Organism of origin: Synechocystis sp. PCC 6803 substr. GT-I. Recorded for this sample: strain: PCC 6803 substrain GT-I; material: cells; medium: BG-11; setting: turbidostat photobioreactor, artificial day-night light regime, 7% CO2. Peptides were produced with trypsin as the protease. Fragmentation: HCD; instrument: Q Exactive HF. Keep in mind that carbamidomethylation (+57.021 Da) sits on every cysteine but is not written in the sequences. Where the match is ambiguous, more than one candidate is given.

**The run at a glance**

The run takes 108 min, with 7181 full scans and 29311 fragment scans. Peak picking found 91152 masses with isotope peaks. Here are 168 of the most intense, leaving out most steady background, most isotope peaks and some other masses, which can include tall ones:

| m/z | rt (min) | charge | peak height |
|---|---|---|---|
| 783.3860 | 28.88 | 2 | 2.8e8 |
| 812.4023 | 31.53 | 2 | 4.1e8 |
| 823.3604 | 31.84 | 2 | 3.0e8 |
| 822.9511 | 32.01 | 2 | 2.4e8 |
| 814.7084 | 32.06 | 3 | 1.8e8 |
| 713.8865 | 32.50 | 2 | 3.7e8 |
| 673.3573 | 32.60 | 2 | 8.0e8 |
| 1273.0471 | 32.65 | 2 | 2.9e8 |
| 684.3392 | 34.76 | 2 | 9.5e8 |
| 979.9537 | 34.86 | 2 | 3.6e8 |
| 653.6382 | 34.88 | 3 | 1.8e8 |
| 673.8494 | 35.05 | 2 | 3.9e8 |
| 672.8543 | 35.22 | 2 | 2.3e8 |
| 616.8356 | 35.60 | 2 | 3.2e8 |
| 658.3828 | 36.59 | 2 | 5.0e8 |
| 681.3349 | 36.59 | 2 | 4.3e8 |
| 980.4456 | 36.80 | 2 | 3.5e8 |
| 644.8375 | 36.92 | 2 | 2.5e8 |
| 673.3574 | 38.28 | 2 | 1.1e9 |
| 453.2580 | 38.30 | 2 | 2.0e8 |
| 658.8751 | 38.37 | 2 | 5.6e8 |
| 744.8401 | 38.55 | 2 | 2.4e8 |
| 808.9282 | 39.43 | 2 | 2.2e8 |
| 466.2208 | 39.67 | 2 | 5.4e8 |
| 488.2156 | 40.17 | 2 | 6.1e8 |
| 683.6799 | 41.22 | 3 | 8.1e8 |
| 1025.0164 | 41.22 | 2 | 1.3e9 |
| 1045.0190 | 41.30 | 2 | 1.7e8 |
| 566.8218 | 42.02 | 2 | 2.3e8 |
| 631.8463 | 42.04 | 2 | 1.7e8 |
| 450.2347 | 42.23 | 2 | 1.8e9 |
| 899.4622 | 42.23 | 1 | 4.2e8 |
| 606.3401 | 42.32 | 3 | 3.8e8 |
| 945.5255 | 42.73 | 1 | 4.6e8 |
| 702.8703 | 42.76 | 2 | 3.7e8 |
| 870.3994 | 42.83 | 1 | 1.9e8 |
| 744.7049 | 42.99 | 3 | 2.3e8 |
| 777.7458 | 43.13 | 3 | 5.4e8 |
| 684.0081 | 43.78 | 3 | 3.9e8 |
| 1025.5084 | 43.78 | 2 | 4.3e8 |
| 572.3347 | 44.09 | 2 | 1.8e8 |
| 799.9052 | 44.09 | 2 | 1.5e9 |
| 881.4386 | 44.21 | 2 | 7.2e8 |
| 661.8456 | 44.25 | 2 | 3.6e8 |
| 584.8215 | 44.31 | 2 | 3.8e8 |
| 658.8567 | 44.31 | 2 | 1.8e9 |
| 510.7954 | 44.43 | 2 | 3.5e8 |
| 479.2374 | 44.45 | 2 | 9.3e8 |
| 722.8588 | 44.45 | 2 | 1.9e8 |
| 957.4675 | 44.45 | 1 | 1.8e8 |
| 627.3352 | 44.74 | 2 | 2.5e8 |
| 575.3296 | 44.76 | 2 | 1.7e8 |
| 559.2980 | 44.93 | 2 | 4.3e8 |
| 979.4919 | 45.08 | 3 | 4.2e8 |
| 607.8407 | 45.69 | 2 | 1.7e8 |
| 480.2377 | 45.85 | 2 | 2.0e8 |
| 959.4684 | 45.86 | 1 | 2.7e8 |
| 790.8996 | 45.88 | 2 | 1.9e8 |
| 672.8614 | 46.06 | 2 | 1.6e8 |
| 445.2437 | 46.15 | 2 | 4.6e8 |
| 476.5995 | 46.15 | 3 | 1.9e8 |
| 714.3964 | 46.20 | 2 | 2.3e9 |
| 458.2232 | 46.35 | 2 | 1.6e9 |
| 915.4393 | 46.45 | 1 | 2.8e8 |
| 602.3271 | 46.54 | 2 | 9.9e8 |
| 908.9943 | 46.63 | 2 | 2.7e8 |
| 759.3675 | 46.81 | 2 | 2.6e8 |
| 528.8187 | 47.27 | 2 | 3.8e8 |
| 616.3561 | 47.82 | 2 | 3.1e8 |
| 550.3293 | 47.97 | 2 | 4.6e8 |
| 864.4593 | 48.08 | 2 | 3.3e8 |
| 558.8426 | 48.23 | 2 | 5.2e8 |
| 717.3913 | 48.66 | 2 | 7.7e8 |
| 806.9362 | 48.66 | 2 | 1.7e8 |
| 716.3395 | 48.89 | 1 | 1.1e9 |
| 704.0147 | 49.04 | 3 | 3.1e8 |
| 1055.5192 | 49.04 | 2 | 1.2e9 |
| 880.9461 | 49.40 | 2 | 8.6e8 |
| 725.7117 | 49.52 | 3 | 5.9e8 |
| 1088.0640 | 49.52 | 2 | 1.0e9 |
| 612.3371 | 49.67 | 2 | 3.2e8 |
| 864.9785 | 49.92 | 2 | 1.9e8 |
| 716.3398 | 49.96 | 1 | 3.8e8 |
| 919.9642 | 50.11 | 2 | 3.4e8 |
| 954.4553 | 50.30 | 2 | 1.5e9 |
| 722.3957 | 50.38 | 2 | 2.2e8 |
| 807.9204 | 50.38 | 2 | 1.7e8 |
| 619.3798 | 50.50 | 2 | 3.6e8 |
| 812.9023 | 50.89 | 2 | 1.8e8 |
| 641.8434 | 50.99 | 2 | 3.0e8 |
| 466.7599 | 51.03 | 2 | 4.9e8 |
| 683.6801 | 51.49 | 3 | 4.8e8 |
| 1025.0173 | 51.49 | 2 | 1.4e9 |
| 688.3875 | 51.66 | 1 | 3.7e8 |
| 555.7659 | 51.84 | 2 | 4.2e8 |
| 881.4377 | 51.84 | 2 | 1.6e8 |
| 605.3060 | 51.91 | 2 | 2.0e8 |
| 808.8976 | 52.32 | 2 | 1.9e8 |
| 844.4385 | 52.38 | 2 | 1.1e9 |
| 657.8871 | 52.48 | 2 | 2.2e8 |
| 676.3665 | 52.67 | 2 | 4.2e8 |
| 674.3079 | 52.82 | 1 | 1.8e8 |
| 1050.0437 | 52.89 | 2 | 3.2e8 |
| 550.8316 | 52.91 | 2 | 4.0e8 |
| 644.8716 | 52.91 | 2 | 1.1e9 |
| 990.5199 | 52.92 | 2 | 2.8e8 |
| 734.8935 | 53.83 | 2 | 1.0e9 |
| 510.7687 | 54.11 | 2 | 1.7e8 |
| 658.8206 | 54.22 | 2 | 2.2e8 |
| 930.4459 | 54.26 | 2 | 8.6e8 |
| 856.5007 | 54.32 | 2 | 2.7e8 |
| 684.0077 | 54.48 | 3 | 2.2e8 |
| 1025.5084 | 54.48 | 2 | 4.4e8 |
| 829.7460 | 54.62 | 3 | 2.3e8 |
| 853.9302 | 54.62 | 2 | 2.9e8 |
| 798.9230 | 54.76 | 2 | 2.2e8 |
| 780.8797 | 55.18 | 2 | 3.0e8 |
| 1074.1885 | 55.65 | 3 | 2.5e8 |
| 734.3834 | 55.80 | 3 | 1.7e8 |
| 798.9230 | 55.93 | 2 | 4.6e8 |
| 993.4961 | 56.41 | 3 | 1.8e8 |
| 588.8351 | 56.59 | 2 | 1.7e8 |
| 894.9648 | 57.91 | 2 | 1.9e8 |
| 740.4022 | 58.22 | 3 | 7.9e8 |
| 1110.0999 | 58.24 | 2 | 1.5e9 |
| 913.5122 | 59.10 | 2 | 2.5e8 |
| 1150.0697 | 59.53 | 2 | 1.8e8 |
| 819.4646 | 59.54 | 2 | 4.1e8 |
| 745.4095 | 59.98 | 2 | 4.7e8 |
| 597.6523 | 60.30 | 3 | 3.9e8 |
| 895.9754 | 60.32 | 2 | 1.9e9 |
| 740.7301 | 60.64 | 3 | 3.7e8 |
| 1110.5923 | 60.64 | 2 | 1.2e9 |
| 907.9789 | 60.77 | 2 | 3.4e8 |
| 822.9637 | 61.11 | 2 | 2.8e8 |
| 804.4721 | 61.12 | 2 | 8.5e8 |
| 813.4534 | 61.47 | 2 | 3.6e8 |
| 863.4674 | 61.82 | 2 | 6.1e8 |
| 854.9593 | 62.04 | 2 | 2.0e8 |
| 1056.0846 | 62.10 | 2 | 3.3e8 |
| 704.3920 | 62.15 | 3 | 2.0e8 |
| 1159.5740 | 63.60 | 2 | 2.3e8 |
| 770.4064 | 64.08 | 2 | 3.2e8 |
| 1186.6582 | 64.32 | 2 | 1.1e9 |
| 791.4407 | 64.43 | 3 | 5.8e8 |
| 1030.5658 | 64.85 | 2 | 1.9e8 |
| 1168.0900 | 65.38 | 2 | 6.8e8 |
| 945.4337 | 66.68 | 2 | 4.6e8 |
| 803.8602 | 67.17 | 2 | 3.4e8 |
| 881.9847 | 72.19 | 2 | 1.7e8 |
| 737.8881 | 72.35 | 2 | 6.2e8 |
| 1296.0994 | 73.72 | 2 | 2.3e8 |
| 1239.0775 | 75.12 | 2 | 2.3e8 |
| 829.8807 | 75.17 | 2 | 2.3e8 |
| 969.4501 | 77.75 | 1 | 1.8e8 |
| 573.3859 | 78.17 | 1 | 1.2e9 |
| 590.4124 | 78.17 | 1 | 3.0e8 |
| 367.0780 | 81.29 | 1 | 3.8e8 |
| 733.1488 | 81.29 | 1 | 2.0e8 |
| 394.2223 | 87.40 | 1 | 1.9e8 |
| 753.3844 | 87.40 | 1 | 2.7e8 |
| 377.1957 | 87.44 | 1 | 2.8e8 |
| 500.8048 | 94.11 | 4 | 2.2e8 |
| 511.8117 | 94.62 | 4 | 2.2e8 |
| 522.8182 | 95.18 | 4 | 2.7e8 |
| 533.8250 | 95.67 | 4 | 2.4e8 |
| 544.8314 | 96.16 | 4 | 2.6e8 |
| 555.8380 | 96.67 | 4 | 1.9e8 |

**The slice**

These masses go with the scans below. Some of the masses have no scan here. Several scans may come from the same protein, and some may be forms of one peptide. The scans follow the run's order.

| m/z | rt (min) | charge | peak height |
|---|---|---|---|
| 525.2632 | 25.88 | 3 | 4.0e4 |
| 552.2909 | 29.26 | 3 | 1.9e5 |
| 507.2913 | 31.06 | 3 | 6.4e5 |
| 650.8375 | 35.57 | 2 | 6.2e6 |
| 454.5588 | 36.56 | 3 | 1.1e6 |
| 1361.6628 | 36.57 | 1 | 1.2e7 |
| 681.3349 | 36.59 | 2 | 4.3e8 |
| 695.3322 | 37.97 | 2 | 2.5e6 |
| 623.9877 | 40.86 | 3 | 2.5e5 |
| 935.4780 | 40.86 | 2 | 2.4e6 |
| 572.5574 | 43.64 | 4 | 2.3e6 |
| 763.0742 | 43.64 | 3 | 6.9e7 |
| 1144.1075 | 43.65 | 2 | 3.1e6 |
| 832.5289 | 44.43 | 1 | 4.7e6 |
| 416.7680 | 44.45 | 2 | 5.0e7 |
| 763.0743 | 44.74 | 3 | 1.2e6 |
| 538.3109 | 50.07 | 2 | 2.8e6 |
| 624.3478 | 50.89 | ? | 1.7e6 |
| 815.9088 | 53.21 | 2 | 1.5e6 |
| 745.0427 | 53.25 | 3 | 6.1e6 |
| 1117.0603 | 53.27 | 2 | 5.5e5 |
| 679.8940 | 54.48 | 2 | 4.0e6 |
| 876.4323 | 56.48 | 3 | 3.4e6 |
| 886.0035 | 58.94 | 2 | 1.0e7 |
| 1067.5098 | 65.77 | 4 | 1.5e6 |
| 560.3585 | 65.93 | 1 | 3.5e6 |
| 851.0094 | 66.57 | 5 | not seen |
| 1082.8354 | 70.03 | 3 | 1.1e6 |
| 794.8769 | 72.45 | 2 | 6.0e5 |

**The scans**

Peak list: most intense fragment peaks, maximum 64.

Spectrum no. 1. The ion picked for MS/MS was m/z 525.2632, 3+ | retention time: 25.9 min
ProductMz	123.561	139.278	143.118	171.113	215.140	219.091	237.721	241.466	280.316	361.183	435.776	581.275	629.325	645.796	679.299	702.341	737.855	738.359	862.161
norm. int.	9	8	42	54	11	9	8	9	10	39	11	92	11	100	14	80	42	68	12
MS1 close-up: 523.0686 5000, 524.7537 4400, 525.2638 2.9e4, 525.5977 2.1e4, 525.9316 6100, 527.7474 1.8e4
Best candidate: VALEACVQARN(+0.98)EGR (medium, 80%); or VALEACVQ(+0.98)ARNEGR (very low, 10%)
The doubt is over which residue is modified.
Ion assignments, assuming the first:
* 143.118 = a2
* 171.113 = b2
* 361.183 = y3
* 581.275 = y10^2
* 645.796 = y11^2
* 702.341 = y12^2
* 737.855 = y13^2
* 738.359 = y13^2 isotope

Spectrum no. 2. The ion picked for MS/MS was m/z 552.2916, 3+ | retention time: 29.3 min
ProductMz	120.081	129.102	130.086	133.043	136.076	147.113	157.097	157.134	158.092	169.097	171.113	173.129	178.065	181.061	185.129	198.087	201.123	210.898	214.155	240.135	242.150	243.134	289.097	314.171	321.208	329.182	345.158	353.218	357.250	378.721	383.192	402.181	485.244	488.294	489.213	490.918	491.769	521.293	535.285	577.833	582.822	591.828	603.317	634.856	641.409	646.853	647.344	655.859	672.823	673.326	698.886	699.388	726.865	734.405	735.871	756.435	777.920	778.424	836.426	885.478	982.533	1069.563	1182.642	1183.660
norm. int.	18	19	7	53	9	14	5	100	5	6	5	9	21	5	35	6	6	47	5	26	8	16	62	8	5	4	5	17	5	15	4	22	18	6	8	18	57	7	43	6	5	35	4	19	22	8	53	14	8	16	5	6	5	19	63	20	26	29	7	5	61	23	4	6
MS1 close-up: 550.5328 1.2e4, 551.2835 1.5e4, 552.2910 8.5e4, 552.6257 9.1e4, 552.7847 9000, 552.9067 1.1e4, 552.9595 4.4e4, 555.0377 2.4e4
Best candidate: ALCQLSPEN(+0.98)RQPLK (high, 99%)
Ion assignments:
* 129.102 = y1-H2O
* 130.086 = y1-NH3
* 133.043 = immonium C(cam)
* 147.113 = y1
* 157.134 = a2
* 173.129 = internal-LS-CO
* 185.129 = b2
* 201.123 = internal-LS
* 214.155 = internal-QL-CO
* 242.150 = internal-QL
* 289.097 = internal-CQ
* 321.208 = y5^2
* 329.182 = internal-QLS
* 345.158 = b3
* 357.250 = y3
* 378.721 = y6^2
* 402.181 = internal-LCQ
* 489.213 = internal-CQLS
* 490.918 = y12^3
* 491.769 = y8^2
* 535.285 = y9^2
* 582.822 = y10-H2O^2
* 591.828 = y10^2
* 641.409 = y5
* 646.853 = y11-H2O^2
* 647.344 = y11-NH3^2
* 655.859 = y11^2
* 726.865 = y12-H2O^2
* 735.871 = y12^2
* 756.435 = y6
* 885.478 = y7
* 982.533 = y8
* 1069.563 = y9
* 1182.642 = y10

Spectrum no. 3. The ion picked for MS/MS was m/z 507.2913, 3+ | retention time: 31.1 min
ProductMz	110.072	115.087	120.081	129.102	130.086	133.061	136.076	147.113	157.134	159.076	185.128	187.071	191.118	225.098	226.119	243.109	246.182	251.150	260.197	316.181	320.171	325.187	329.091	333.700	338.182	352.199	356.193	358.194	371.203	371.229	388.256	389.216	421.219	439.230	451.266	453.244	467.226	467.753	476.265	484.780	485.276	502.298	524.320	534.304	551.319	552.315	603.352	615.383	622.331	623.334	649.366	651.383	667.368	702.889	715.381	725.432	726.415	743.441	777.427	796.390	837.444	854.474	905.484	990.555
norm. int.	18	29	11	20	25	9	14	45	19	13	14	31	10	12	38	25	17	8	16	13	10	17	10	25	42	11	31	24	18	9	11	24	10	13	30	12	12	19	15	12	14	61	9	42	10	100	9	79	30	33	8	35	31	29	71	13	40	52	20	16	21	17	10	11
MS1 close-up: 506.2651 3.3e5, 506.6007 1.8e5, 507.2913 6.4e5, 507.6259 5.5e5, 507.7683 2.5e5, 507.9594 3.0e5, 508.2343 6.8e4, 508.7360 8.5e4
Best candidate: LSHLTPQQLNQLK (high, 99%)
Ion assignments:
* 110.072 = immonium H
* 129.102 = y1-H2O
* 130.086 = y1-NH3
* 147.113 = y1
* 225.098 = internal-SH
* 226.119 = internal-PQ
* 243.109 = internal-NQ
* 251.150 = internal-HL
* 260.197 = y2
* 316.181 = b6-H2O^2
* 320.171 = b3-H2O
* 325.187 = b6^2
* 338.182 = b3
* 352.199 = internal-HLT
* 356.193 = internal-QLN
* 371.229 = y3-NH3
* 388.256 = y3
* 389.216 = b7^2
* 439.230 = internal-SHLT
* 451.266 = b4
* 453.244 = b8^2
* 476.265 = y8-NH3^2
* 484.780 = y8^2
* 485.276 = y4-NH3
* 502.298 = y4
* 524.320 = a5
* 534.304 = b5-H2O
* 552.315 = b5
* 615.383 = y5
* 622.331 = b11-NH3^2
* 649.366 = b6
* 726.415 = y6-NH3
* 743.441 = y6
* 777.427 = b7
* 854.474 = y7-NH3
* 905.484 = b8

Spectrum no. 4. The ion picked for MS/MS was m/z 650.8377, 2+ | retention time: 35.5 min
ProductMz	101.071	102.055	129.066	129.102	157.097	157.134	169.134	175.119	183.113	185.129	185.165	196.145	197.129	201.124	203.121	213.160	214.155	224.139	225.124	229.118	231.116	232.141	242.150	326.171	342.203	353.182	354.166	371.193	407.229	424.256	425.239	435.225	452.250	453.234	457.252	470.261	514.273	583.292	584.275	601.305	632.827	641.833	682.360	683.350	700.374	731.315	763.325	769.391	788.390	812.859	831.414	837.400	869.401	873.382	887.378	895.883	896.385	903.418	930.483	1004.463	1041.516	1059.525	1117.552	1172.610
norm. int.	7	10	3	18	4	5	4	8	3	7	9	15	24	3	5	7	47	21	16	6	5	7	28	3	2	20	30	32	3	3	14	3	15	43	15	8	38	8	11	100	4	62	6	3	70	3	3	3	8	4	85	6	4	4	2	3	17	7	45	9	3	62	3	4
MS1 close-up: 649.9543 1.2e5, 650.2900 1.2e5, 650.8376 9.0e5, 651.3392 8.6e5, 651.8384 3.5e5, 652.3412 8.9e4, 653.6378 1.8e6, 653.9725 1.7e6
Best candidate: QLEVMVSGPGAGR (high, 99%)
Ion assignments:
* 101.071 = a1
* 102.055 = immonium E
* 129.066 = internal-GA
* 175.119 = y1
* 201.124 = internal-EV-CO
* 203.121 = internal-VM-CO
* 214.155 = a2
* 224.139 = b2-H2O
* 225.124 = b2-NH3
* 229.118 = internal-EV
* 231.116 = internal-VM
* 232.141 = y2
* 242.150 = b2
* 342.203 = internal-LEV
* 353.182 = b3-H2O
* 354.166 = b3-NH3
* 371.193 = b3
* 452.250 = b4-H2O
* 453.234 = b4-NH3
* 457.252 = y5
* 470.261 = b4
* 514.273 = y6
* 583.292 = b5-H2O
* 584.275 = b5-NH3
* 601.305 = b5
* 641.833 = precursor-H2O^2
* 682.360 = b6-H2O
* 683.350 = b6-NH3
* 700.374 = b6
* 769.391 = b7-H2O
* 831.414 = y9
* 930.483 = y10
* 1041.516 = y11-H2O
* 1059.525 = y11
* 1172.610 = y12

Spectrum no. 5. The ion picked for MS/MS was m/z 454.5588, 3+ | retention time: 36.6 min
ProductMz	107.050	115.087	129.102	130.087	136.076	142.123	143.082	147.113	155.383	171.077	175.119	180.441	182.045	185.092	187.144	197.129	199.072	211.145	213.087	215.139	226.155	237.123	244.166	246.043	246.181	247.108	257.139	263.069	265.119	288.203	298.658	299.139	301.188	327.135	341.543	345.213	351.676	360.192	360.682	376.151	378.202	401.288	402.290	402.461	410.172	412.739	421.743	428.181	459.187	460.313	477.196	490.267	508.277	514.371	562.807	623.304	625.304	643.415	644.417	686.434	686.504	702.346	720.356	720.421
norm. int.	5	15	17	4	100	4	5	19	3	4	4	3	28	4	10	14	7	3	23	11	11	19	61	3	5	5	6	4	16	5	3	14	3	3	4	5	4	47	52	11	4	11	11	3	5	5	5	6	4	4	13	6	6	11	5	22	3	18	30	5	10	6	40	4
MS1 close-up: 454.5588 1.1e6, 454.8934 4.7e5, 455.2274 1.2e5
Best candidate: LTYYTPDYTPK (high, 99%)
Ion assignments:
* 129.102 = y1-H2O
* 130.087 = y1-NH3
* 136.076 = immonium Y
* 147.113 = y1
* 185.092 = internal-PD-CO
* 187.144 = a2
* 197.129 = b2-H2O
* 213.087 = internal-PD
* 215.139 = b2
* 226.155 = y2-H2O
* 237.123 = internal-TY-CO
* 244.166 = y2
* 247.108 = internal-TY-H2O
* 265.119 = internal-TY
* 299.139 = internal-YY-CO
* 327.135 = internal-YY
* 345.213 = y3
* 351.676 = y6-H2O^2
* 360.192 = b3-H2O
* 360.682 = y6^2
* 376.151 = internal-PDY
* 378.202 = b3
* 410.172 = internal-TYY-H2O
* 428.181 = internal-TYY
* 477.196 = internal-YTPD
* 490.267 = y4-H2O
* 508.277 = y4
* 623.304 = y5
* 702.346 = y6-H2O
* 720.356 = y6

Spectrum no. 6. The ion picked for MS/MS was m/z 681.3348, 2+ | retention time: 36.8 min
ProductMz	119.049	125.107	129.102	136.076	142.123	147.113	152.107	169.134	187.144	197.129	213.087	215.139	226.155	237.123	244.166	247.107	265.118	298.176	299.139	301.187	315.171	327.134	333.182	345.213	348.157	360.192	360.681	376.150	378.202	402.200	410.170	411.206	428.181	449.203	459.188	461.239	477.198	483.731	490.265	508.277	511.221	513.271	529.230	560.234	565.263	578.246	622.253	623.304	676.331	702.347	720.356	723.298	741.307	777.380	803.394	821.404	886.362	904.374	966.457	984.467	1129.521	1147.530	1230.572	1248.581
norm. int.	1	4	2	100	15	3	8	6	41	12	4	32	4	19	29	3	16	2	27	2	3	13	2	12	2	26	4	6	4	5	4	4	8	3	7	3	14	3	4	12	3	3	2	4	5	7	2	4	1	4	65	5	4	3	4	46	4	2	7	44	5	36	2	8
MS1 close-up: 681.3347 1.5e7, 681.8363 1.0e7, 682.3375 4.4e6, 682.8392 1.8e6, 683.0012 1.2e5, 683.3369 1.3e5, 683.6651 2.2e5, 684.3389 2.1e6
The same neutral mass as scan 5, in a different charge state and at about the same time. Recurring here: scan 5's b3, y1, y2, y3, y4, y5, y6 and y6^2.
Best candidate: LTYYTPDYTPK (high, 99%)
Ion assignments:
* 129.102 = y1-H2O
* 136.076 = immonium Y
* 147.113 = y1
* 187.144 = a2
* 197.129 = b2-H2O
* 213.087 = internal-PD
* 215.139 = b2
* 226.155 = y2-H2O
* 237.123 = internal-TY-CO
* 244.166 = y2
* 247.107 = internal-TY-H2O
* 265.118 = internal-TY
* 299.139 = internal-YY-CO
* 327.134 = internal-YY
* 345.213 = y3
* 360.192 = b3-H2O
* 360.681 = y6^2
* 376.150 = internal-PDY
* 378.202 = b3
* 402.200 = y7-H2O^2
* 410.170 = internal-TYY-H2O
* 411.206 = y7^2
* 428.181 = internal-TYY
* 477.198 = internal-YTPD
* 483.731 = y8-H2O^2
* 490.265 = y4-H2O
* 508.277 = y4
* 529.230 = internal-TYYT
* 565.263 = y9-H2O^2
* 623.304 = y5
* 702.347 = y6-H2O
* 720.356 = y6
* 803.394 = y7-H2O
* 821.404 = y7
* 966.457 = y8-H2O
* 984.467 = y8
* 1129.521 = y9-H2O
* 1147.530 = y9
* 1230.572 = y10-H2O
* 1248.581 = y10

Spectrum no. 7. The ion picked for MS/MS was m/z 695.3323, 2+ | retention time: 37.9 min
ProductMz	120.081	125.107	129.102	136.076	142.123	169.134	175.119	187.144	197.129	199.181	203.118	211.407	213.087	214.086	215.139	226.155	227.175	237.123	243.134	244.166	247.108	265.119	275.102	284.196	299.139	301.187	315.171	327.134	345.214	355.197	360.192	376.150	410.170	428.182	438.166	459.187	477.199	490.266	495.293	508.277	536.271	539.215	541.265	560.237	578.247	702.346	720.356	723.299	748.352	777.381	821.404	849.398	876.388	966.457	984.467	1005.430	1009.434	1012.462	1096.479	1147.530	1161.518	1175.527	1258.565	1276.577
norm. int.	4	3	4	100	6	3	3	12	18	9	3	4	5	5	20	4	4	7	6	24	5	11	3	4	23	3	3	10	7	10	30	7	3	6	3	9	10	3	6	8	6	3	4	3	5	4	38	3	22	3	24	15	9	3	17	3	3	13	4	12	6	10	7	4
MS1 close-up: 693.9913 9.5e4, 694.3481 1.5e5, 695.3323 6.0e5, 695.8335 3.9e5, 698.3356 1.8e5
Against scan 6, this peptide measures about 28.00 Da heavier. Recurring here: that scan's b2, y2, y3, y4 and y6. Moved by the same mass: scan 6's y7 to 849.398, y8 to 1012.462, y9 to 1175.527, y10 to 1276.577.
Best candidate: LTYYT(+27.99)PDYTPK (fairly high, 90%)
Ion assignments:
* 129.102 = y1-H2O
* 136.076 = immonium Y
* 187.144 = a2
* 197.129 = b2-H2O
* 213.087 = internal-PD
* 215.139 = b2
* 226.155 = y2-H2O
* 237.123 = internal-TY-CO
* 244.166 = y2
* 247.108 = internal-TY-H2O
* 265.119 = internal-TY
* 299.139 = internal-YY-CO
* 327.134 = internal-YY
* 345.214 = y3
* 360.192 = b3-H2O
* 376.150 = internal-PDY
* 410.170 = internal-TYY-H2O
* 428.182 = internal-TYY
* 477.199 = internal-PDYT
* 490.266 = y4-H2O
* 508.277 = y4
* 541.265 = b4
* 702.346 = y6-H2O
* 720.356 = y6
* 849.398 = y7
* 1012.462 = y8
* 1175.527 = y9
* 1258.565 = y10-H2O
* 1276.577 = y10

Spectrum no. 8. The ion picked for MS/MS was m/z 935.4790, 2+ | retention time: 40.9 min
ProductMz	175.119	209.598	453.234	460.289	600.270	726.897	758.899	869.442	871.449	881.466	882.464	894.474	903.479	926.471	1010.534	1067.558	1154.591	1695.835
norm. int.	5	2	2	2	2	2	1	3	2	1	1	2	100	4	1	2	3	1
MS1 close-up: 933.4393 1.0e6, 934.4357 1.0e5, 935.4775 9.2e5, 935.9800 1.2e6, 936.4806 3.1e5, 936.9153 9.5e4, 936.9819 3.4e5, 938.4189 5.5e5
Best candidate: (-17.03)-QLEVM(+15.99)VSGPGAGRETAIR (fairly high, 90%)
Ion assignments:
* 175.119 = y1
* 453.234 = b4
* 460.289 = y4
* 600.270 = b5
* 726.897 = y15-CH4SO^2
* 758.899 = y15^2
* 871.449 = y17-NH3^2
* 903.479 = precursor-CH4SO^2
* 926.471 = precursor-H2O^2
* 1010.534 = y10-NH3
* 1067.558 = y11-NH3
* 1154.591 = y12-NH3
* 1695.835 = b17

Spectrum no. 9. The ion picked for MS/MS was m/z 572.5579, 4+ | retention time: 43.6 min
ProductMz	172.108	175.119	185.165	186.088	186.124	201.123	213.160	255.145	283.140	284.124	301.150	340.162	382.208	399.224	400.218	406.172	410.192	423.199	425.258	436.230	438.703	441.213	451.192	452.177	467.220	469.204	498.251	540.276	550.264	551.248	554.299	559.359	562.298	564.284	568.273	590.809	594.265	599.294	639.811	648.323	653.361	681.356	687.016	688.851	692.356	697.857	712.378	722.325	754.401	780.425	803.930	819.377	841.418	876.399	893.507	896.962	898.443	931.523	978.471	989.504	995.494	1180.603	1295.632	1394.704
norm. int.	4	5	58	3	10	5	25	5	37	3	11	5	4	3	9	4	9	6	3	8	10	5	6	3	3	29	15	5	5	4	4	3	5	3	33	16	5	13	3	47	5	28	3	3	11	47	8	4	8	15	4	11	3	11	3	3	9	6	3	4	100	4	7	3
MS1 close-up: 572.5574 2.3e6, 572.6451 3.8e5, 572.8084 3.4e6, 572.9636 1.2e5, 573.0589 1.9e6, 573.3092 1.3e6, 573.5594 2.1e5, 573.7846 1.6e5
Best candidate: LVPGQGEVIVN(+0.98)GKPGEIYFNR (high, 99%)
Ion assignments:
* 175.119 = y1
* 185.165 = a2
* 186.088 = internal-GQ
* 186.124 = internal-GK
* 213.160 = b2
* 283.140 = internal-PGQ
* 284.124 = internal-PGE
* 301.150 = internal-N(+0.98)GK
* 340.162 = internal-PGQG
* 382.208 = internal-VPGQ
* 399.224 = internal-GEVI
* 400.218 = internal-VN(+0.98)GK
* 436.230 = y3
* 441.213 = y7-NH3^2
* 469.204 = internal-PGQGE
* 498.251 = y8^2
* 562.298 = y9^2
* 568.273 = internal-PGQGEV
* 590.809 = y10^2
* 599.294 = y4
* 639.811 = y11-NH3^2
* 648.323 = y11^2
* 653.361 = a7
* 681.356 = b7
* 688.851 = y12-H2O^2
* 692.356 = y19^3
* 697.857 = y12^2
* 712.378 = y5
* 754.401 = y13^2
* 780.425 = b8
* 803.930 = y14^2
* 841.418 = y6
* 893.507 = b9
* 896.962 = y16^2
* 898.443 = y7
* 978.471 = y8-NH3
* 989.504 = y18^2
* 995.494 = y8
* 1180.603 = y10
* 1295.632 = y11
* 1394.704 = y12

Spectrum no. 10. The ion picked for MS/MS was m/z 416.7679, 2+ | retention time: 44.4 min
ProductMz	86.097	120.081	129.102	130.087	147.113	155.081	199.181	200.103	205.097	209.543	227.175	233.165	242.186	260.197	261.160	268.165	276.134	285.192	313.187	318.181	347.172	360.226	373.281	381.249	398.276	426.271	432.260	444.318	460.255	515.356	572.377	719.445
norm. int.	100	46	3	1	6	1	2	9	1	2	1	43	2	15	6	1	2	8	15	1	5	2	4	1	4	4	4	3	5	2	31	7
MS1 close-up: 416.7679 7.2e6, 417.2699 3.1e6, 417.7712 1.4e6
Best candidate: LFGAAILK (high, 99%)
Ion assignments:
* 86.097 = immonium L/I
* 120.081 = immonium F
* 129.102 = y1-H2O
* 130.087 = y1-NH3
* 147.113 = y1
* 199.181 = internal-IL-CO
* 200.103 = internal-GAA
* 205.097 = internal-FG
* 227.175 = internal-IL
* 233.165 = a2
* 242.186 = y2-H2O
* 260.197 = y2
* 261.160 = b2
* 276.134 = internal-FGA
* 313.187 = internal-GAAI
* 318.181 = b3
* 347.172 = internal-FGAA
* 360.226 = y7^2
* 373.281 = y3
* 432.260 = a5
* 444.318 = y4
* 460.255 = b5
* 515.356 = y5
* 572.377 = y6
* 719.445 = y7

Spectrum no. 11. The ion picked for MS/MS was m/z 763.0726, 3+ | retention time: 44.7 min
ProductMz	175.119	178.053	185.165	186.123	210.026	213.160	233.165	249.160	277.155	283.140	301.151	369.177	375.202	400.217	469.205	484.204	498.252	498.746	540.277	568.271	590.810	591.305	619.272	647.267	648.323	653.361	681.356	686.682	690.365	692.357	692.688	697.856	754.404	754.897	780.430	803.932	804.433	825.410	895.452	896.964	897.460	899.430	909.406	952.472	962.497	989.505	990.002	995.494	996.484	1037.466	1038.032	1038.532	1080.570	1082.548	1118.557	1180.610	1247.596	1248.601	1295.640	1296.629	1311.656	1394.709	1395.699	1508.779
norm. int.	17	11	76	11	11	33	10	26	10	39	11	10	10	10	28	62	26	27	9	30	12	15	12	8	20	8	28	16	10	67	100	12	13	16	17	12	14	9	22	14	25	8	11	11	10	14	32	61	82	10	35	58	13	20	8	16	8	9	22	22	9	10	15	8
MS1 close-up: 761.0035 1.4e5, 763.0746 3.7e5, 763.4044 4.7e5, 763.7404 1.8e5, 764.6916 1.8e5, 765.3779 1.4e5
Same neutral mass as scan 9, in a different charge state. Recurring here: scan 9's y11^2, y12, y12^2, y13^2, y14^2, y16^2, y18^2 and y19^3.
Best candidate: LVPGQGEVIVN(+0.98)GKPGEIYFNR (high, 98%)
Ion assignments:
* 175.119 = y1
* 185.165 = a2
* 213.160 = b2
* 283.140 = internal-PGQ
* 301.151 = internal-N(+0.98)GK
* 400.217 = internal-VN(+0.98)GK
* 469.205 = internal-PGQGE
* 498.252 = y8^2
* 568.271 = internal-PGQGEV
* 590.810 = y10^2
* 648.323 = y11^2
* 653.361 = a7
* 681.356 = b7
* 692.357 = y19^3
* 692.688 = y19^3 isotope
* 697.856 = y12^2
* 754.404 = y13^2
* 780.430 = b8
* 803.932 = y14^2
* 804.433 = y14^2 isotope
* 896.964 = y16^2
* 897.460 = y16^2 isotope
* 952.472 = y17-NH3^2
* 989.505 = y18^2
* 995.494 = y8
* 1038.032 = y19^2
* 1038.532 = y19^2 isotope
* 1180.610 = y10
* 1295.640 = y11
* 1394.709 = y12

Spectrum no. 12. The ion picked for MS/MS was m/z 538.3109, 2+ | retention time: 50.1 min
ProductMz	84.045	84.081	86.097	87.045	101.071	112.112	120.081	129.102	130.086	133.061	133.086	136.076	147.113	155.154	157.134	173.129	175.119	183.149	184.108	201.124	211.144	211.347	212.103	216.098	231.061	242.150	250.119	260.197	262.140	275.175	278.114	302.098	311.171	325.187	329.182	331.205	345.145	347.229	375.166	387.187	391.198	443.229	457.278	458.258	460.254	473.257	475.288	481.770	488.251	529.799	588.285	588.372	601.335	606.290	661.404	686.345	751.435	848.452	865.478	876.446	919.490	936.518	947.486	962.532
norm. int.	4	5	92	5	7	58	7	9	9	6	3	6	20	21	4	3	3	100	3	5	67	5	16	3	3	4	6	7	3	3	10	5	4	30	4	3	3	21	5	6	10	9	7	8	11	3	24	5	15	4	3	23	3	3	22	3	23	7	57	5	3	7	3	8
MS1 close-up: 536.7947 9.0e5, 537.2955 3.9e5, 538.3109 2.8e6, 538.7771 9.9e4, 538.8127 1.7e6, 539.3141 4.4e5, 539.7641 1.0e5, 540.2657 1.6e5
Best candidate: (+26.02)-IANYIQSLK (fairly high, 85%)
Ion assignments:
* 84.045 = immonium Q-NH3
* 84.081 = immonium K-NH3
* 86.097 = immonium L/I
* 101.071 = immonium Q
* 112.112 = a1
* 129.102 = y1-H2O
* 130.086 = y1-NH3
* 136.076 = immonium Y
* 147.113 = y1
* 173.129 = internal-SL-CO
* 183.149 = a2
* 201.124 = internal-SL
* 211.144 = b2
* 216.098 = internal-QS
* 242.150 = internal-IQ
* 250.119 = internal-NY-CO
* 260.197 = y2
* 278.114 = internal-NY
* 311.171 = internal-IQS-H2O
* 325.187 = b3
* 329.182 = internal-IQS
* 347.229 = y3
* 391.198 = internal-NYI
* 457.278 = y4-H2O
* 458.258 = y4-NH3
* 460.254 = a4
* 475.288 = y4
* 488.251 = b4
* 529.799 = precursor-NH3^2
* 588.372 = y5
* 601.335 = b5
* 751.435 = y6
* 848.452 = y7-NH3
* 865.478 = y7
* 919.490 = y8-NH3
* 936.518 = y8

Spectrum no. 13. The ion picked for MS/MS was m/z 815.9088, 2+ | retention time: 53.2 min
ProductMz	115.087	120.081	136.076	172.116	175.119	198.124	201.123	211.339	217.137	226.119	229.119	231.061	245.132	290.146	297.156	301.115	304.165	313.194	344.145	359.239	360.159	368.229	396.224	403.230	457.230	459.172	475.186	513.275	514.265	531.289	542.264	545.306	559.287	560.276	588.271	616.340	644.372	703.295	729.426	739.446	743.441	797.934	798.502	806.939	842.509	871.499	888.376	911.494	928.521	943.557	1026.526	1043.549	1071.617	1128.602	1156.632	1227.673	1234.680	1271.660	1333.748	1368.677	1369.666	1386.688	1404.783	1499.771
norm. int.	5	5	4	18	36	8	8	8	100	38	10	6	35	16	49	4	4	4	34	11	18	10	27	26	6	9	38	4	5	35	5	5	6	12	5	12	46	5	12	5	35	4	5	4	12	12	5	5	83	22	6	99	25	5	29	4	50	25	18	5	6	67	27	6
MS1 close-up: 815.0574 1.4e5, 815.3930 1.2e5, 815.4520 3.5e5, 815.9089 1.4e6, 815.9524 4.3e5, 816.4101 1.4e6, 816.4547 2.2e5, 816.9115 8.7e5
Best candidate: MLDDLDGQVLQLDR (high, 99%)
Ion assignments:
* 175.119 = y1
* 201.123 = internal-LD-CO
* 217.137 = a2
* 229.119 = internal-LD
* 231.061 = internal-DD
* 245.132 = b2
* 290.146 = y2
* 301.115 = internal-DGQ
* 344.145 = internal-LDD
* 360.159 = b3
* 403.230 = y3
* 457.230 = internal-LDDL
* 459.172 = internal-DDLD
* 475.186 = b4
* 513.275 = y4-H2O
* 514.265 = y4-NH3
* 531.289 = y4
* 560.276 = a5
* 588.271 = b5
* 644.372 = y5
* 703.295 = b6
* 743.441 = y6
* 871.499 = y7
* 888.376 = b8
* 911.494 = y8-NH3
* 928.521 = y8
* 1026.526 = y9-NH3
* 1043.549 = y9
* 1156.632 = y10
* 1271.660 = y11
* 1368.677 = y12-H2O
* 1369.666 = y12-NH3
* 1386.688 = y12
* 1499.771 = y13

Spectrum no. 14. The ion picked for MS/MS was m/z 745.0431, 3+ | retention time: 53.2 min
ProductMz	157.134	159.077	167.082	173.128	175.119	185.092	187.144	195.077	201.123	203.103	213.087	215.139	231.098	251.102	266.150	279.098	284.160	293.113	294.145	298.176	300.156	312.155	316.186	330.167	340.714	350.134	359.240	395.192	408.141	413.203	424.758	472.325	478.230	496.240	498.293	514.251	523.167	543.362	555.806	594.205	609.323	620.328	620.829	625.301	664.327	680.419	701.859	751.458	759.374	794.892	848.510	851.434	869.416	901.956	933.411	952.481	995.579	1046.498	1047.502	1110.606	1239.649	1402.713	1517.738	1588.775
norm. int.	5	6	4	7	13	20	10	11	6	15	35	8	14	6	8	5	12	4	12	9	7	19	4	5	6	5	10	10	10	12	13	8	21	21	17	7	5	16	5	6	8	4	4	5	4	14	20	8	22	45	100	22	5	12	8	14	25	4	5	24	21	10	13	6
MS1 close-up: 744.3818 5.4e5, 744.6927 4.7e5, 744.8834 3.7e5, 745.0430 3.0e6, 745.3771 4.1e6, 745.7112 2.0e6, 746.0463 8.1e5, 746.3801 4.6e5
Best candidate: ETVTTLADYEDFPAHALAIR (high, 99%)
Ion assignments:
* 173.128 = internal-TV-CO
* 175.119 = y1
* 187.144 = internal-TL-CO
* 201.123 = internal-TV
* 203.103 = a2
* 213.087 = b2-H2O
* 215.139 = internal-TL
* 231.098 = b2
* 251.102 = internal-DY-CO
* 279.098 = internal-DY
* 293.113 = internal-YE
* 298.176 = internal-TTL-H2O
* 300.156 = internal-LAD
* 312.155 = b3-H2O
* 316.186 = internal-TTL
* 330.167 = b3
* 340.714 = y6^2
* 350.134 = internal-ADY
* 359.240 = y3
* 408.141 = internal-DYE
* 413.203 = b4-H2O
* 424.758 = y8^2
* 472.325 = y4
* 498.293 = y9^2
* 514.251 = b5-H2O
* 523.167 = internal-DYED
* 543.362 = y5
* 555.806 = y10^2
* 620.328 = y11^2
* 620.829 = y11^2 isotope
* 680.419 = y6
* 701.859 = y12^2
* 751.458 = y7
* 759.374 = y13^2
* 794.892 = y14^2
* 848.510 = y8
* 851.434 = y15^2
* 901.956 = y16^2
* 952.481 = y17^2
* 995.579 = y9
* 1110.606 = y10
* 1239.649 = y11
* 1402.713 = y12
* 1517.738 = y13
* 1588.775 = y14

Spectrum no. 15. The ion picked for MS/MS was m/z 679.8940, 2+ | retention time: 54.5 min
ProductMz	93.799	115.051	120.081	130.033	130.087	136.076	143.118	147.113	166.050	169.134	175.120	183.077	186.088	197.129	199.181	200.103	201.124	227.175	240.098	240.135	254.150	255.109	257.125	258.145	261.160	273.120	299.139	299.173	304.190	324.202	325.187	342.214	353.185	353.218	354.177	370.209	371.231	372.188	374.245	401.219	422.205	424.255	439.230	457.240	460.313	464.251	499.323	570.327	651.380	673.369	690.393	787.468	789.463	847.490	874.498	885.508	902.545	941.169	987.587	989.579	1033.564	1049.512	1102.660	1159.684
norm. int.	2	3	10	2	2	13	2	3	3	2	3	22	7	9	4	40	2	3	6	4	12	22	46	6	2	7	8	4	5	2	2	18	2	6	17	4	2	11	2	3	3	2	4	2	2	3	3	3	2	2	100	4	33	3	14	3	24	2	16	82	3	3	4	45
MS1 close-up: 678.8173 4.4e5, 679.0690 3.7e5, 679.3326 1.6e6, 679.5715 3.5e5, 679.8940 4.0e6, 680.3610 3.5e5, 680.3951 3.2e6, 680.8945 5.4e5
Best candidate: AQGISLVPISAFR (high, 99%)
Ion assignments:
* 120.081 = immonium F
* 169.134 = internal-VP-CO
* 175.120 = y1
* 183.077 = b2-NH3
* 186.088 = internal-QG
* 197.129 = internal-VP
* 200.103 = b2
* 201.124 = internal-IS
* 240.098 = b3-NH3
* 240.135 = internal-GIS-H2O
* 257.125 = b3
* 258.145 = internal-GIS
* 299.173 = internal-QGI
* 342.214 = a4
* 353.185 = b4-NH3
* 370.209 = b4
* 371.231 = internal-GISL
* 439.230 = b5-H2O
* 457.240 = b5
* 570.327 = b6
* 651.380 = b7-H2O
* 673.369 = y6-NH3
* 690.393 = y6
* 789.463 = y7
* 902.545 = y8
* 989.579 = y9
* 1102.660 = y10
* 1159.684 = y11

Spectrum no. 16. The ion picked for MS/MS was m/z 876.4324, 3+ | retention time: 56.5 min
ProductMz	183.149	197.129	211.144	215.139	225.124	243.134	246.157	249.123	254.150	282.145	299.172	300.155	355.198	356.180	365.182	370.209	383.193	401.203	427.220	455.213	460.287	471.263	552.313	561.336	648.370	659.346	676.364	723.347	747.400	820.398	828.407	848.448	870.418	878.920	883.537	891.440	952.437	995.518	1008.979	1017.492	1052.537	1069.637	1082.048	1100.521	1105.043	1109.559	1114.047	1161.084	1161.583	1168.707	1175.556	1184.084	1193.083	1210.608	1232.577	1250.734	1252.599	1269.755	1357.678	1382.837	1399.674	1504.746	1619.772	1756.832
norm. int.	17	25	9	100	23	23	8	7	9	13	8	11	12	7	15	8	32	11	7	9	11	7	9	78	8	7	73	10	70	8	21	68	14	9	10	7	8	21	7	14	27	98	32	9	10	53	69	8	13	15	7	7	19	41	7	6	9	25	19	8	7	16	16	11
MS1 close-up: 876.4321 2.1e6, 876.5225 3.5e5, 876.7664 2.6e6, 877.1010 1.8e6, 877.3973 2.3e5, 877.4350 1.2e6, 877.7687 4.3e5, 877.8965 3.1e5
Best candidate: EIGTPIIM(+15.99)HDFFTGGFTAN(+0.98)TTLAR (high, 99%)
Ion assignments:
* 183.149 = internal-PI-CO
* 211.144 = internal-PI
* 215.139 = a2
* 225.124 = b2-H2O
* 243.134 = b2
* 246.157 = y2
* 249.123 = internal-FT
* 282.145 = b3-H2O
* 300.155 = b3
* 383.193 = b4-H2O
* 401.203 = b4
* 460.287 = y4
* 471.263 = internal-PIIM(+15.99)
* 561.336 = y5
* 676.364 = y6
* 723.347 = internal-PIIM(+15.99)HD
* 747.400 = y7
* 848.448 = y8
* 878.920 = y16^2
* 952.437 = y17^2
* 995.518 = y9
* 1008.979 = y18^2
* 1052.537 = y10
* 1082.048 = y20-CH4SO^2
* 1105.043 = y20-H2O^2
* 1109.559 = y11
* 1114.047 = y20^2
* 1161.084 = y22-CH4SO^2
* 1161.583 = y22-CH4SO^2 isotope
* 1184.084 = y22-H2O^2
* 1193.083 = y22^2
* 1210.608 = y12
* 1252.599 = b11-H2O
* 1357.678 = y13
* 1399.674 = b12-H2O
* 1504.746 = y14
* 1619.772 = y15
* 1756.832 = y16

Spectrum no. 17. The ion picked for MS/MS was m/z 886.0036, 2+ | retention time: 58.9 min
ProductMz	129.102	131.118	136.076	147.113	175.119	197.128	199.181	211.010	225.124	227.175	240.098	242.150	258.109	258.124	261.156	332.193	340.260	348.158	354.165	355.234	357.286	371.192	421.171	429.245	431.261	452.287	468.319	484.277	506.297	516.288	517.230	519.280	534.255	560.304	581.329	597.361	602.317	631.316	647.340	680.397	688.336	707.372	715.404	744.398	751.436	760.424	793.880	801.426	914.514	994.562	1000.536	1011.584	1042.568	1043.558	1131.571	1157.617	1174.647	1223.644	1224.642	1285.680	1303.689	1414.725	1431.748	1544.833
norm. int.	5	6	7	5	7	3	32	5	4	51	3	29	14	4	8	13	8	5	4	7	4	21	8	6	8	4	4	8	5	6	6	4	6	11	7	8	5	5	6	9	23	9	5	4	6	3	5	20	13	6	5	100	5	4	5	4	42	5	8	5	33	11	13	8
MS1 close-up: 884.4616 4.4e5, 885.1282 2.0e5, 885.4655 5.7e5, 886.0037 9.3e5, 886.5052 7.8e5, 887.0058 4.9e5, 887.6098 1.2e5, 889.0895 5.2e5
Best candidate: LLLQEYPLLQEVANK (high, 99%)
Ion assignments:
* 129.102 = y1-H2O
* 136.076 = immonium Y
* 147.113 = y1
* 199.181 = a2
* 227.175 = b2
* 240.098 = internal-QE-H2O
* 242.150 = internal-LQ
* 258.109 = internal-QE
* 261.156 = y2
* 332.193 = y3
* 340.260 = b3
* 355.234 = internal-LLQ
* 371.192 = internal-LQE
* 421.171 = internal-QEY
* 431.261 = y4
* 452.287 = internal-PLLQ
* 468.319 = b4
* 484.277 = internal-LLQE
* 506.297 = y9^2
* 534.255 = internal-LQEY
* 560.304 = y5
* 581.329 = internal-PLLQE
* 597.361 = b5
* 680.397 = internal-PLLQEV
* 707.372 = y12-H2O^2
* 760.424 = b6
* 994.562 = y9-NH3
* 1011.584 = y9
* 1157.617 = y10-NH3
* 1174.647 = y10
* 1285.680 = y11-H2O
* 1303.689 = y11
* 1414.725 = y12-NH3
* 1431.748 = y12
* 1544.833 = y13

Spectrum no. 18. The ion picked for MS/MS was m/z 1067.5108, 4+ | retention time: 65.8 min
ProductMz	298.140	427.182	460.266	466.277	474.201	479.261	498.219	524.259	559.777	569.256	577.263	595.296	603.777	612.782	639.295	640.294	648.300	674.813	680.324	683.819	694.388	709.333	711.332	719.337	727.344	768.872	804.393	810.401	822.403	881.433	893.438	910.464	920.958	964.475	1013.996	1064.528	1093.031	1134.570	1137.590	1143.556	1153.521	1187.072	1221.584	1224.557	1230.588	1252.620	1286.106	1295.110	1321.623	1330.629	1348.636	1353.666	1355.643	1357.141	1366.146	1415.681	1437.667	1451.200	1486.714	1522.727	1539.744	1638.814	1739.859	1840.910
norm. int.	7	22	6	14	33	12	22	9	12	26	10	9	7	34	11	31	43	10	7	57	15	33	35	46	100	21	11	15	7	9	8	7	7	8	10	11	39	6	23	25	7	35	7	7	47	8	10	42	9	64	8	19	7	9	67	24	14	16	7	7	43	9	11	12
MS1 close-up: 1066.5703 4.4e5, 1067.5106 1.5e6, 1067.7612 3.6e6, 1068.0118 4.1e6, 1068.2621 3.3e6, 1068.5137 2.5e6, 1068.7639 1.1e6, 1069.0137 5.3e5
Best candidate: M(+15.99)TPQPGVPAEEAAAAVAAESSTGTWTTVWTDNLTDLDRYK (high, 99%)
Ion assignments:
* 298.140 = internal-PAE
* 427.182 = internal-PAEE
* 466.277 = y3
* 474.201 = b4
* 479.261 = internal-PQPGV
* 498.219 = internal-PAEEA
* 569.256 = internal-PAEEAA
* 694.388 = y5
* 709.333 = b7-H2O
* 727.344 = b7
* 893.438 = y7-NH3
* 910.464 = y7
* 920.958 = y15^2
* 1013.996 = y16^2
* 1064.528 = y17^2
* 1093.031 = y18^2
* 1137.590 = y9
* 1143.556 = y19^2
* 1153.521 = b11
* 1187.072 = y20^2
* 1221.584 = y21-H2O^2
* 1224.557 = b12
* 1230.588 = y21^2
* 1252.620 = y10
* 1286.106 = y22-H2O^2
* 1295.110 = y22^2
* 1321.623 = y23-H2O^2
* 1330.629 = y23^2
* 1353.666 = y11
* 1357.141 = y24-H2O^2
* 1366.146 = y24^2
* 1415.681 = y25^2
* 1437.667 = b15
* 1451.200 = y26^2
* 1486.714 = y27^2
* 1522.727 = y12-NH3
* 1539.744 = y12
* 1638.814 = y13
* 1739.859 = y14
* 1840.910 = y15

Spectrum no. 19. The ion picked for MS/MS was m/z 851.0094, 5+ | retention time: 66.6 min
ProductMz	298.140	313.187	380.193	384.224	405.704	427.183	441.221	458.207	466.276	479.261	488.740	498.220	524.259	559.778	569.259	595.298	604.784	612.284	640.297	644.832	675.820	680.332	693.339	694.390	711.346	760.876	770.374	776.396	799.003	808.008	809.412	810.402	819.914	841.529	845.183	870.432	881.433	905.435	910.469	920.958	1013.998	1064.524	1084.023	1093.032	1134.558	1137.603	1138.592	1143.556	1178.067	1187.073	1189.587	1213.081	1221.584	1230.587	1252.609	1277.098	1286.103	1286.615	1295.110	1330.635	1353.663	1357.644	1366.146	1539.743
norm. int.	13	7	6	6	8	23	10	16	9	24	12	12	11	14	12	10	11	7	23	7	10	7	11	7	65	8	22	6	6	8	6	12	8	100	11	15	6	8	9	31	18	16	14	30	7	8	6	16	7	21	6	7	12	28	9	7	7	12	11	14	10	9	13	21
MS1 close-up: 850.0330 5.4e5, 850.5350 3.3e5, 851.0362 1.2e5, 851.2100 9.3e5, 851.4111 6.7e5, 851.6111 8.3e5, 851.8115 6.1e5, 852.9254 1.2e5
Relative to scan 18, the neutral mass is about 16.00 Da lighter. Shared peaks include scan 18's y17^2, y18^2, y19^2, y20^2, y21^2, y22^2, y23^2 and y24^2. Shifted by that mass: scan 18's b4 to 458.207, b7 to 711.346.
Best candidate: MTPQPGVPAEEAAAAVAAESSTGTWTTVWTDNLTDLDRYK (high, 99%)
Ion assignments:
* 298.140 = internal-PAE
* 313.187 = internal-AAAV
* 380.193 = internal-PQPG
* 427.183 = internal-PAEE
* 458.207 = b4
* 466.276 = y3
* 479.261 = internal-PQPGV
* 498.220 = internal-PAEEA
* 569.259 = internal-PAEEAA
* 612.284 = b6
* 693.339 = b7-H2O
* 694.390 = y5
* 711.346 = b7
* 770.374 = y12^2
* 809.412 = y6
* 819.914 = y13^2
* 870.432 = y14^2
* 910.469 = y7
* 920.958 = y15^2
* 1013.998 = y16^2
* 1064.524 = y17^2
* 1084.023 = y18-H2O^2
* 1093.032 = y18^2
* 1134.558 = y19-H2O^2
* 1137.603 = y9
* 1143.556 = y19^2
* 1178.067 = y20-H2O^2
* 1187.073 = y20^2
* 1221.584 = y21-H2O^2
* 1230.587 = y21^2
* 1252.609 = y10
* 1286.103 = y22-H2O^2
* 1286.615 = y22-H2O^2 isotope
* 1295.110 = y22^2
* 1330.635 = y23^2
* 1353.663 = y11
* 1357.644 = y24-NH3^2
* 1366.146 = y24^2
* 1539.743 = y12

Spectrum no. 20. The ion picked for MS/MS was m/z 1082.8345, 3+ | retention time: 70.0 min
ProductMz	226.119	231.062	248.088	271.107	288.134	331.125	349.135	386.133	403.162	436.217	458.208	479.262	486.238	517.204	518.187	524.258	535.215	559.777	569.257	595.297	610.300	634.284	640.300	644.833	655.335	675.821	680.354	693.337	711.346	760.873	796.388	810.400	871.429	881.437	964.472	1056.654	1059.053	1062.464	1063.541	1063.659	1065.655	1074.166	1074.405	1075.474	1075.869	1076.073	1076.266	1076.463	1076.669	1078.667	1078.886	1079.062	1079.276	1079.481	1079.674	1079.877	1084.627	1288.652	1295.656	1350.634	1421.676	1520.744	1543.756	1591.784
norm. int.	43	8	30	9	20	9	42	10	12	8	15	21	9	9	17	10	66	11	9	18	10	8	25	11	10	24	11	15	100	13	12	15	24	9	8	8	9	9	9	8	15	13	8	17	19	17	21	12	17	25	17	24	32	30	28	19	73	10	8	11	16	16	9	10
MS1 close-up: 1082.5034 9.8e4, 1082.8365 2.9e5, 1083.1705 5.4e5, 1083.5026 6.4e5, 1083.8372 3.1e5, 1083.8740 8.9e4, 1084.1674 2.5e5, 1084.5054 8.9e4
Compared with scan 19, the neutral mass is about 1004.53 Da lighter. The peaks in common include scan 19's b4 and b7. Moved by the same mass: scan 19's y10 to 248.088 (y2 here), y11 to 349.135 (y3 here), y12 to 535.215 (y4 here).
Best candidate: MTPQPGVPAEEAAAAVAAESSTGTWTTVWTDN (fairly high, 90%)
Ion assignments:
* 231.062 = y2-NH3
* 248.088 = y2
* 331.125 = y3-H2O
* 349.135 = y3
* 403.162 = internal-WTD
* 458.208 = b4
* 479.262 = internal-PQPGV
* 517.204 = y4-H2O
* 518.187 = y4-NH3
* 535.215 = y4
* 569.257 = internal-PAEEAA
* 634.284 = y5
* 693.337 = b7-H2O
* 711.346 = b7
* 1350.634 = b14
* 1421.676 = b15
* 1520.744 = b16
* 1591.784 = b17

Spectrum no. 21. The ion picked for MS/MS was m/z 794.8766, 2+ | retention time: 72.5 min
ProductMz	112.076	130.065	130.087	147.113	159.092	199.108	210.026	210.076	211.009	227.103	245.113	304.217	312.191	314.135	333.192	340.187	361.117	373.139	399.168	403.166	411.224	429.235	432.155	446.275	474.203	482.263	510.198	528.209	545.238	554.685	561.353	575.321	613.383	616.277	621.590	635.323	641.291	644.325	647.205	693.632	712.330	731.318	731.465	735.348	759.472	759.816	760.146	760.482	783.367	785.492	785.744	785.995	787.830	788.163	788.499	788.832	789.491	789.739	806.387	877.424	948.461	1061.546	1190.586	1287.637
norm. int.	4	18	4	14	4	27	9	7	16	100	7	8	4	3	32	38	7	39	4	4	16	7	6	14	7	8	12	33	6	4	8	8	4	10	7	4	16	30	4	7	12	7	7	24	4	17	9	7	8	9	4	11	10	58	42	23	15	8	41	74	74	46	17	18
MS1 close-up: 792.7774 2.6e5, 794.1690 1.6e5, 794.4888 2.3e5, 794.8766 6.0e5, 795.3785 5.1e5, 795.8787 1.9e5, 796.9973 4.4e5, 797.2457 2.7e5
Best candidate: (+27.99)-WSPELAAACELWK (medium, 80%); or WS(+27.99)PELAAACELWK (very low, 10%)
The doubt is over which residue is modified.
Ion assignments, assuming the first:
* 130.087 = y1-NH3
* 147.113 = y1
* 159.092 = immonium W
* 199.108 = internal-PE-CO
* 227.103 = internal-PE
* 314.135 = internal-SPE
* 333.192 = y2
* 340.187 = internal-PEL
* 361.117 = internal-ACE
* 399.168 = b3
* 403.166 = internal-CEL
* 411.224 = internal-PELA
* 432.155 = internal-AACE
* 446.275 = y3
* 474.203 = internal-ACEL
* 482.263 = internal-PELAA
* 510.198 = b4-H2O
* 528.209 = b4
* 575.321 = y4
* 635.323 = y11-H2O^2
* 641.291 = b5
* 644.325 = y11^2
* 712.330 = b6
* 735.348 = y5
* 783.367 = b7
* 806.387 = y6
* 877.424 = y7
* 948.461 = y8
* 1061.546 = y9
* 1190.586 = y10
* 1287.637 = y11

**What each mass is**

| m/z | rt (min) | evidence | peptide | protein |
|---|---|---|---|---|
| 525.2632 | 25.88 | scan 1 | VALEACVQARN(+0.98)EGR (site uncertain) | cbbL |
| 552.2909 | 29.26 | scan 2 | ALCQLSPEN(+0.98)RQPLK | rpsI |
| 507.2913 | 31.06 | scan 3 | LSHLTPQQLNQLK | hisD |
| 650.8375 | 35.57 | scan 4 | QLEVMVSGPGAGR | rpsK |
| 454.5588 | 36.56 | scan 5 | LTYYTPDYTPK | cbbL |
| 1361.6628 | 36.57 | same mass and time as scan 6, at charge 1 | LTYYTPDYTPK | cbbL |
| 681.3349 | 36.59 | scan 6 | LTYYTPDYTPK | cbbL |
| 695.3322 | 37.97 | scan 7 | LTYYT(+27.99)PDYTPK | cbbL |
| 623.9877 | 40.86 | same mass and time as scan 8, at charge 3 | (-17.03)-QLEVM(+15.99)VSGPGAGRETAIR | rpsK |
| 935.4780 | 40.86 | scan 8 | (-17.03)-QLEVM(+15.99)VSGPGAGRETAIR | rpsK |
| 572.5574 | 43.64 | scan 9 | LVPGQGEVIVN(+0.98)GKPGEIYFNR | rpsI |
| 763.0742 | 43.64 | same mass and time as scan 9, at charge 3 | LVPGQGEVIVN(+0.98)GKPGEIYFNR | rpsI |
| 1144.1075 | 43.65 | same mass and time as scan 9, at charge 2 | LVPGQGEVIVN(+0.98)GKPGEIYFNR | rpsI |
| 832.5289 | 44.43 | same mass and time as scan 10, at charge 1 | LFGAAILK | Slr1161 protein (P74236) |
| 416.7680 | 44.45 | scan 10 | LFGAAILK | Slr1161 protein (P74236) |
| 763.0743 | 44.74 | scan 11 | LVPGQGEVIVN(+0.98)GKPGEIYFNR | rpsI |
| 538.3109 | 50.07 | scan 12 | (+26.02)-IANYIQSLK | rpsI |
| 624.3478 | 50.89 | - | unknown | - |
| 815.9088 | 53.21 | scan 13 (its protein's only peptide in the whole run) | MLDDLDGQVLQLDR | Sll1950 protein (P73818) (rests on one peptide) |
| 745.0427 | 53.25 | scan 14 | ETVTTLADYEDFPAHALAIR | hisD |
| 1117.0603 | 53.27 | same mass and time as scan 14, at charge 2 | ETVTTLADYEDFPAHALAIR | hisD |
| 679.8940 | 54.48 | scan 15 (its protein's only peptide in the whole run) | AQGISLVPISAFR | Sll0034 protein (Q55454) (rests on one peptide) |
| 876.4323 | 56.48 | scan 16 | EIGTPIIM(+15.99)HDFFTGGFTAN(+0.98)TTLAR | cbbL |
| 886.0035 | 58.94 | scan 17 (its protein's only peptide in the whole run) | LLLQEYPLLQEVANK | nhaS1 (rests on one peptide) |
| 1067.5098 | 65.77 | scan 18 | M(+15.99)TPQPGVPAEEAAAAVAAESSTGTWTTVWTDNLTDLDRYK | cbbL |
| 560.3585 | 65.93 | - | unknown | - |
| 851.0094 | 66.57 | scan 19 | MTPQPGVPAEEAAAAVAAESSTGTWTTVWTDNLTDLDRYK | cbbL |
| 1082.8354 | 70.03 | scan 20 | MTPQPGVPAEEAAAAVAAESSTGTWTTVWTDN | cbbL |
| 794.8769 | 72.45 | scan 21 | (+27.99)-WSPELAAACELWK (site uncertain) | cbbL |

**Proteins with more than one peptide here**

- Scans 1, 5, 6, 7, 16, 18, 19, 20 and 21: 6 peptides of Ribulose bisphosphate carboxylase large chain (cbbL, P54205). These scans cover residues 17-27, 37-76, 254-277, 417-430 and 446-458 of its 470 residues.
- Scans 2, 9, 11 and 12: 3 peptides of Small ribosomal subunit protein uS9 (rpsI, P73293). These scans cover residues 27-56 and 93-106 of its 137 residues.
- Scans 3 and 14: 2 peptides of Histidinol dehydrogenase (hisD, P73058). These scans cover residues 7-19 and 409-428 of its 434 residues.
- Scans 4 and 8: 2 peptides of Small ribosomal subunit protein uS11 (rpsK, P73298). These scans cover residues 82-99 of its 130 residues.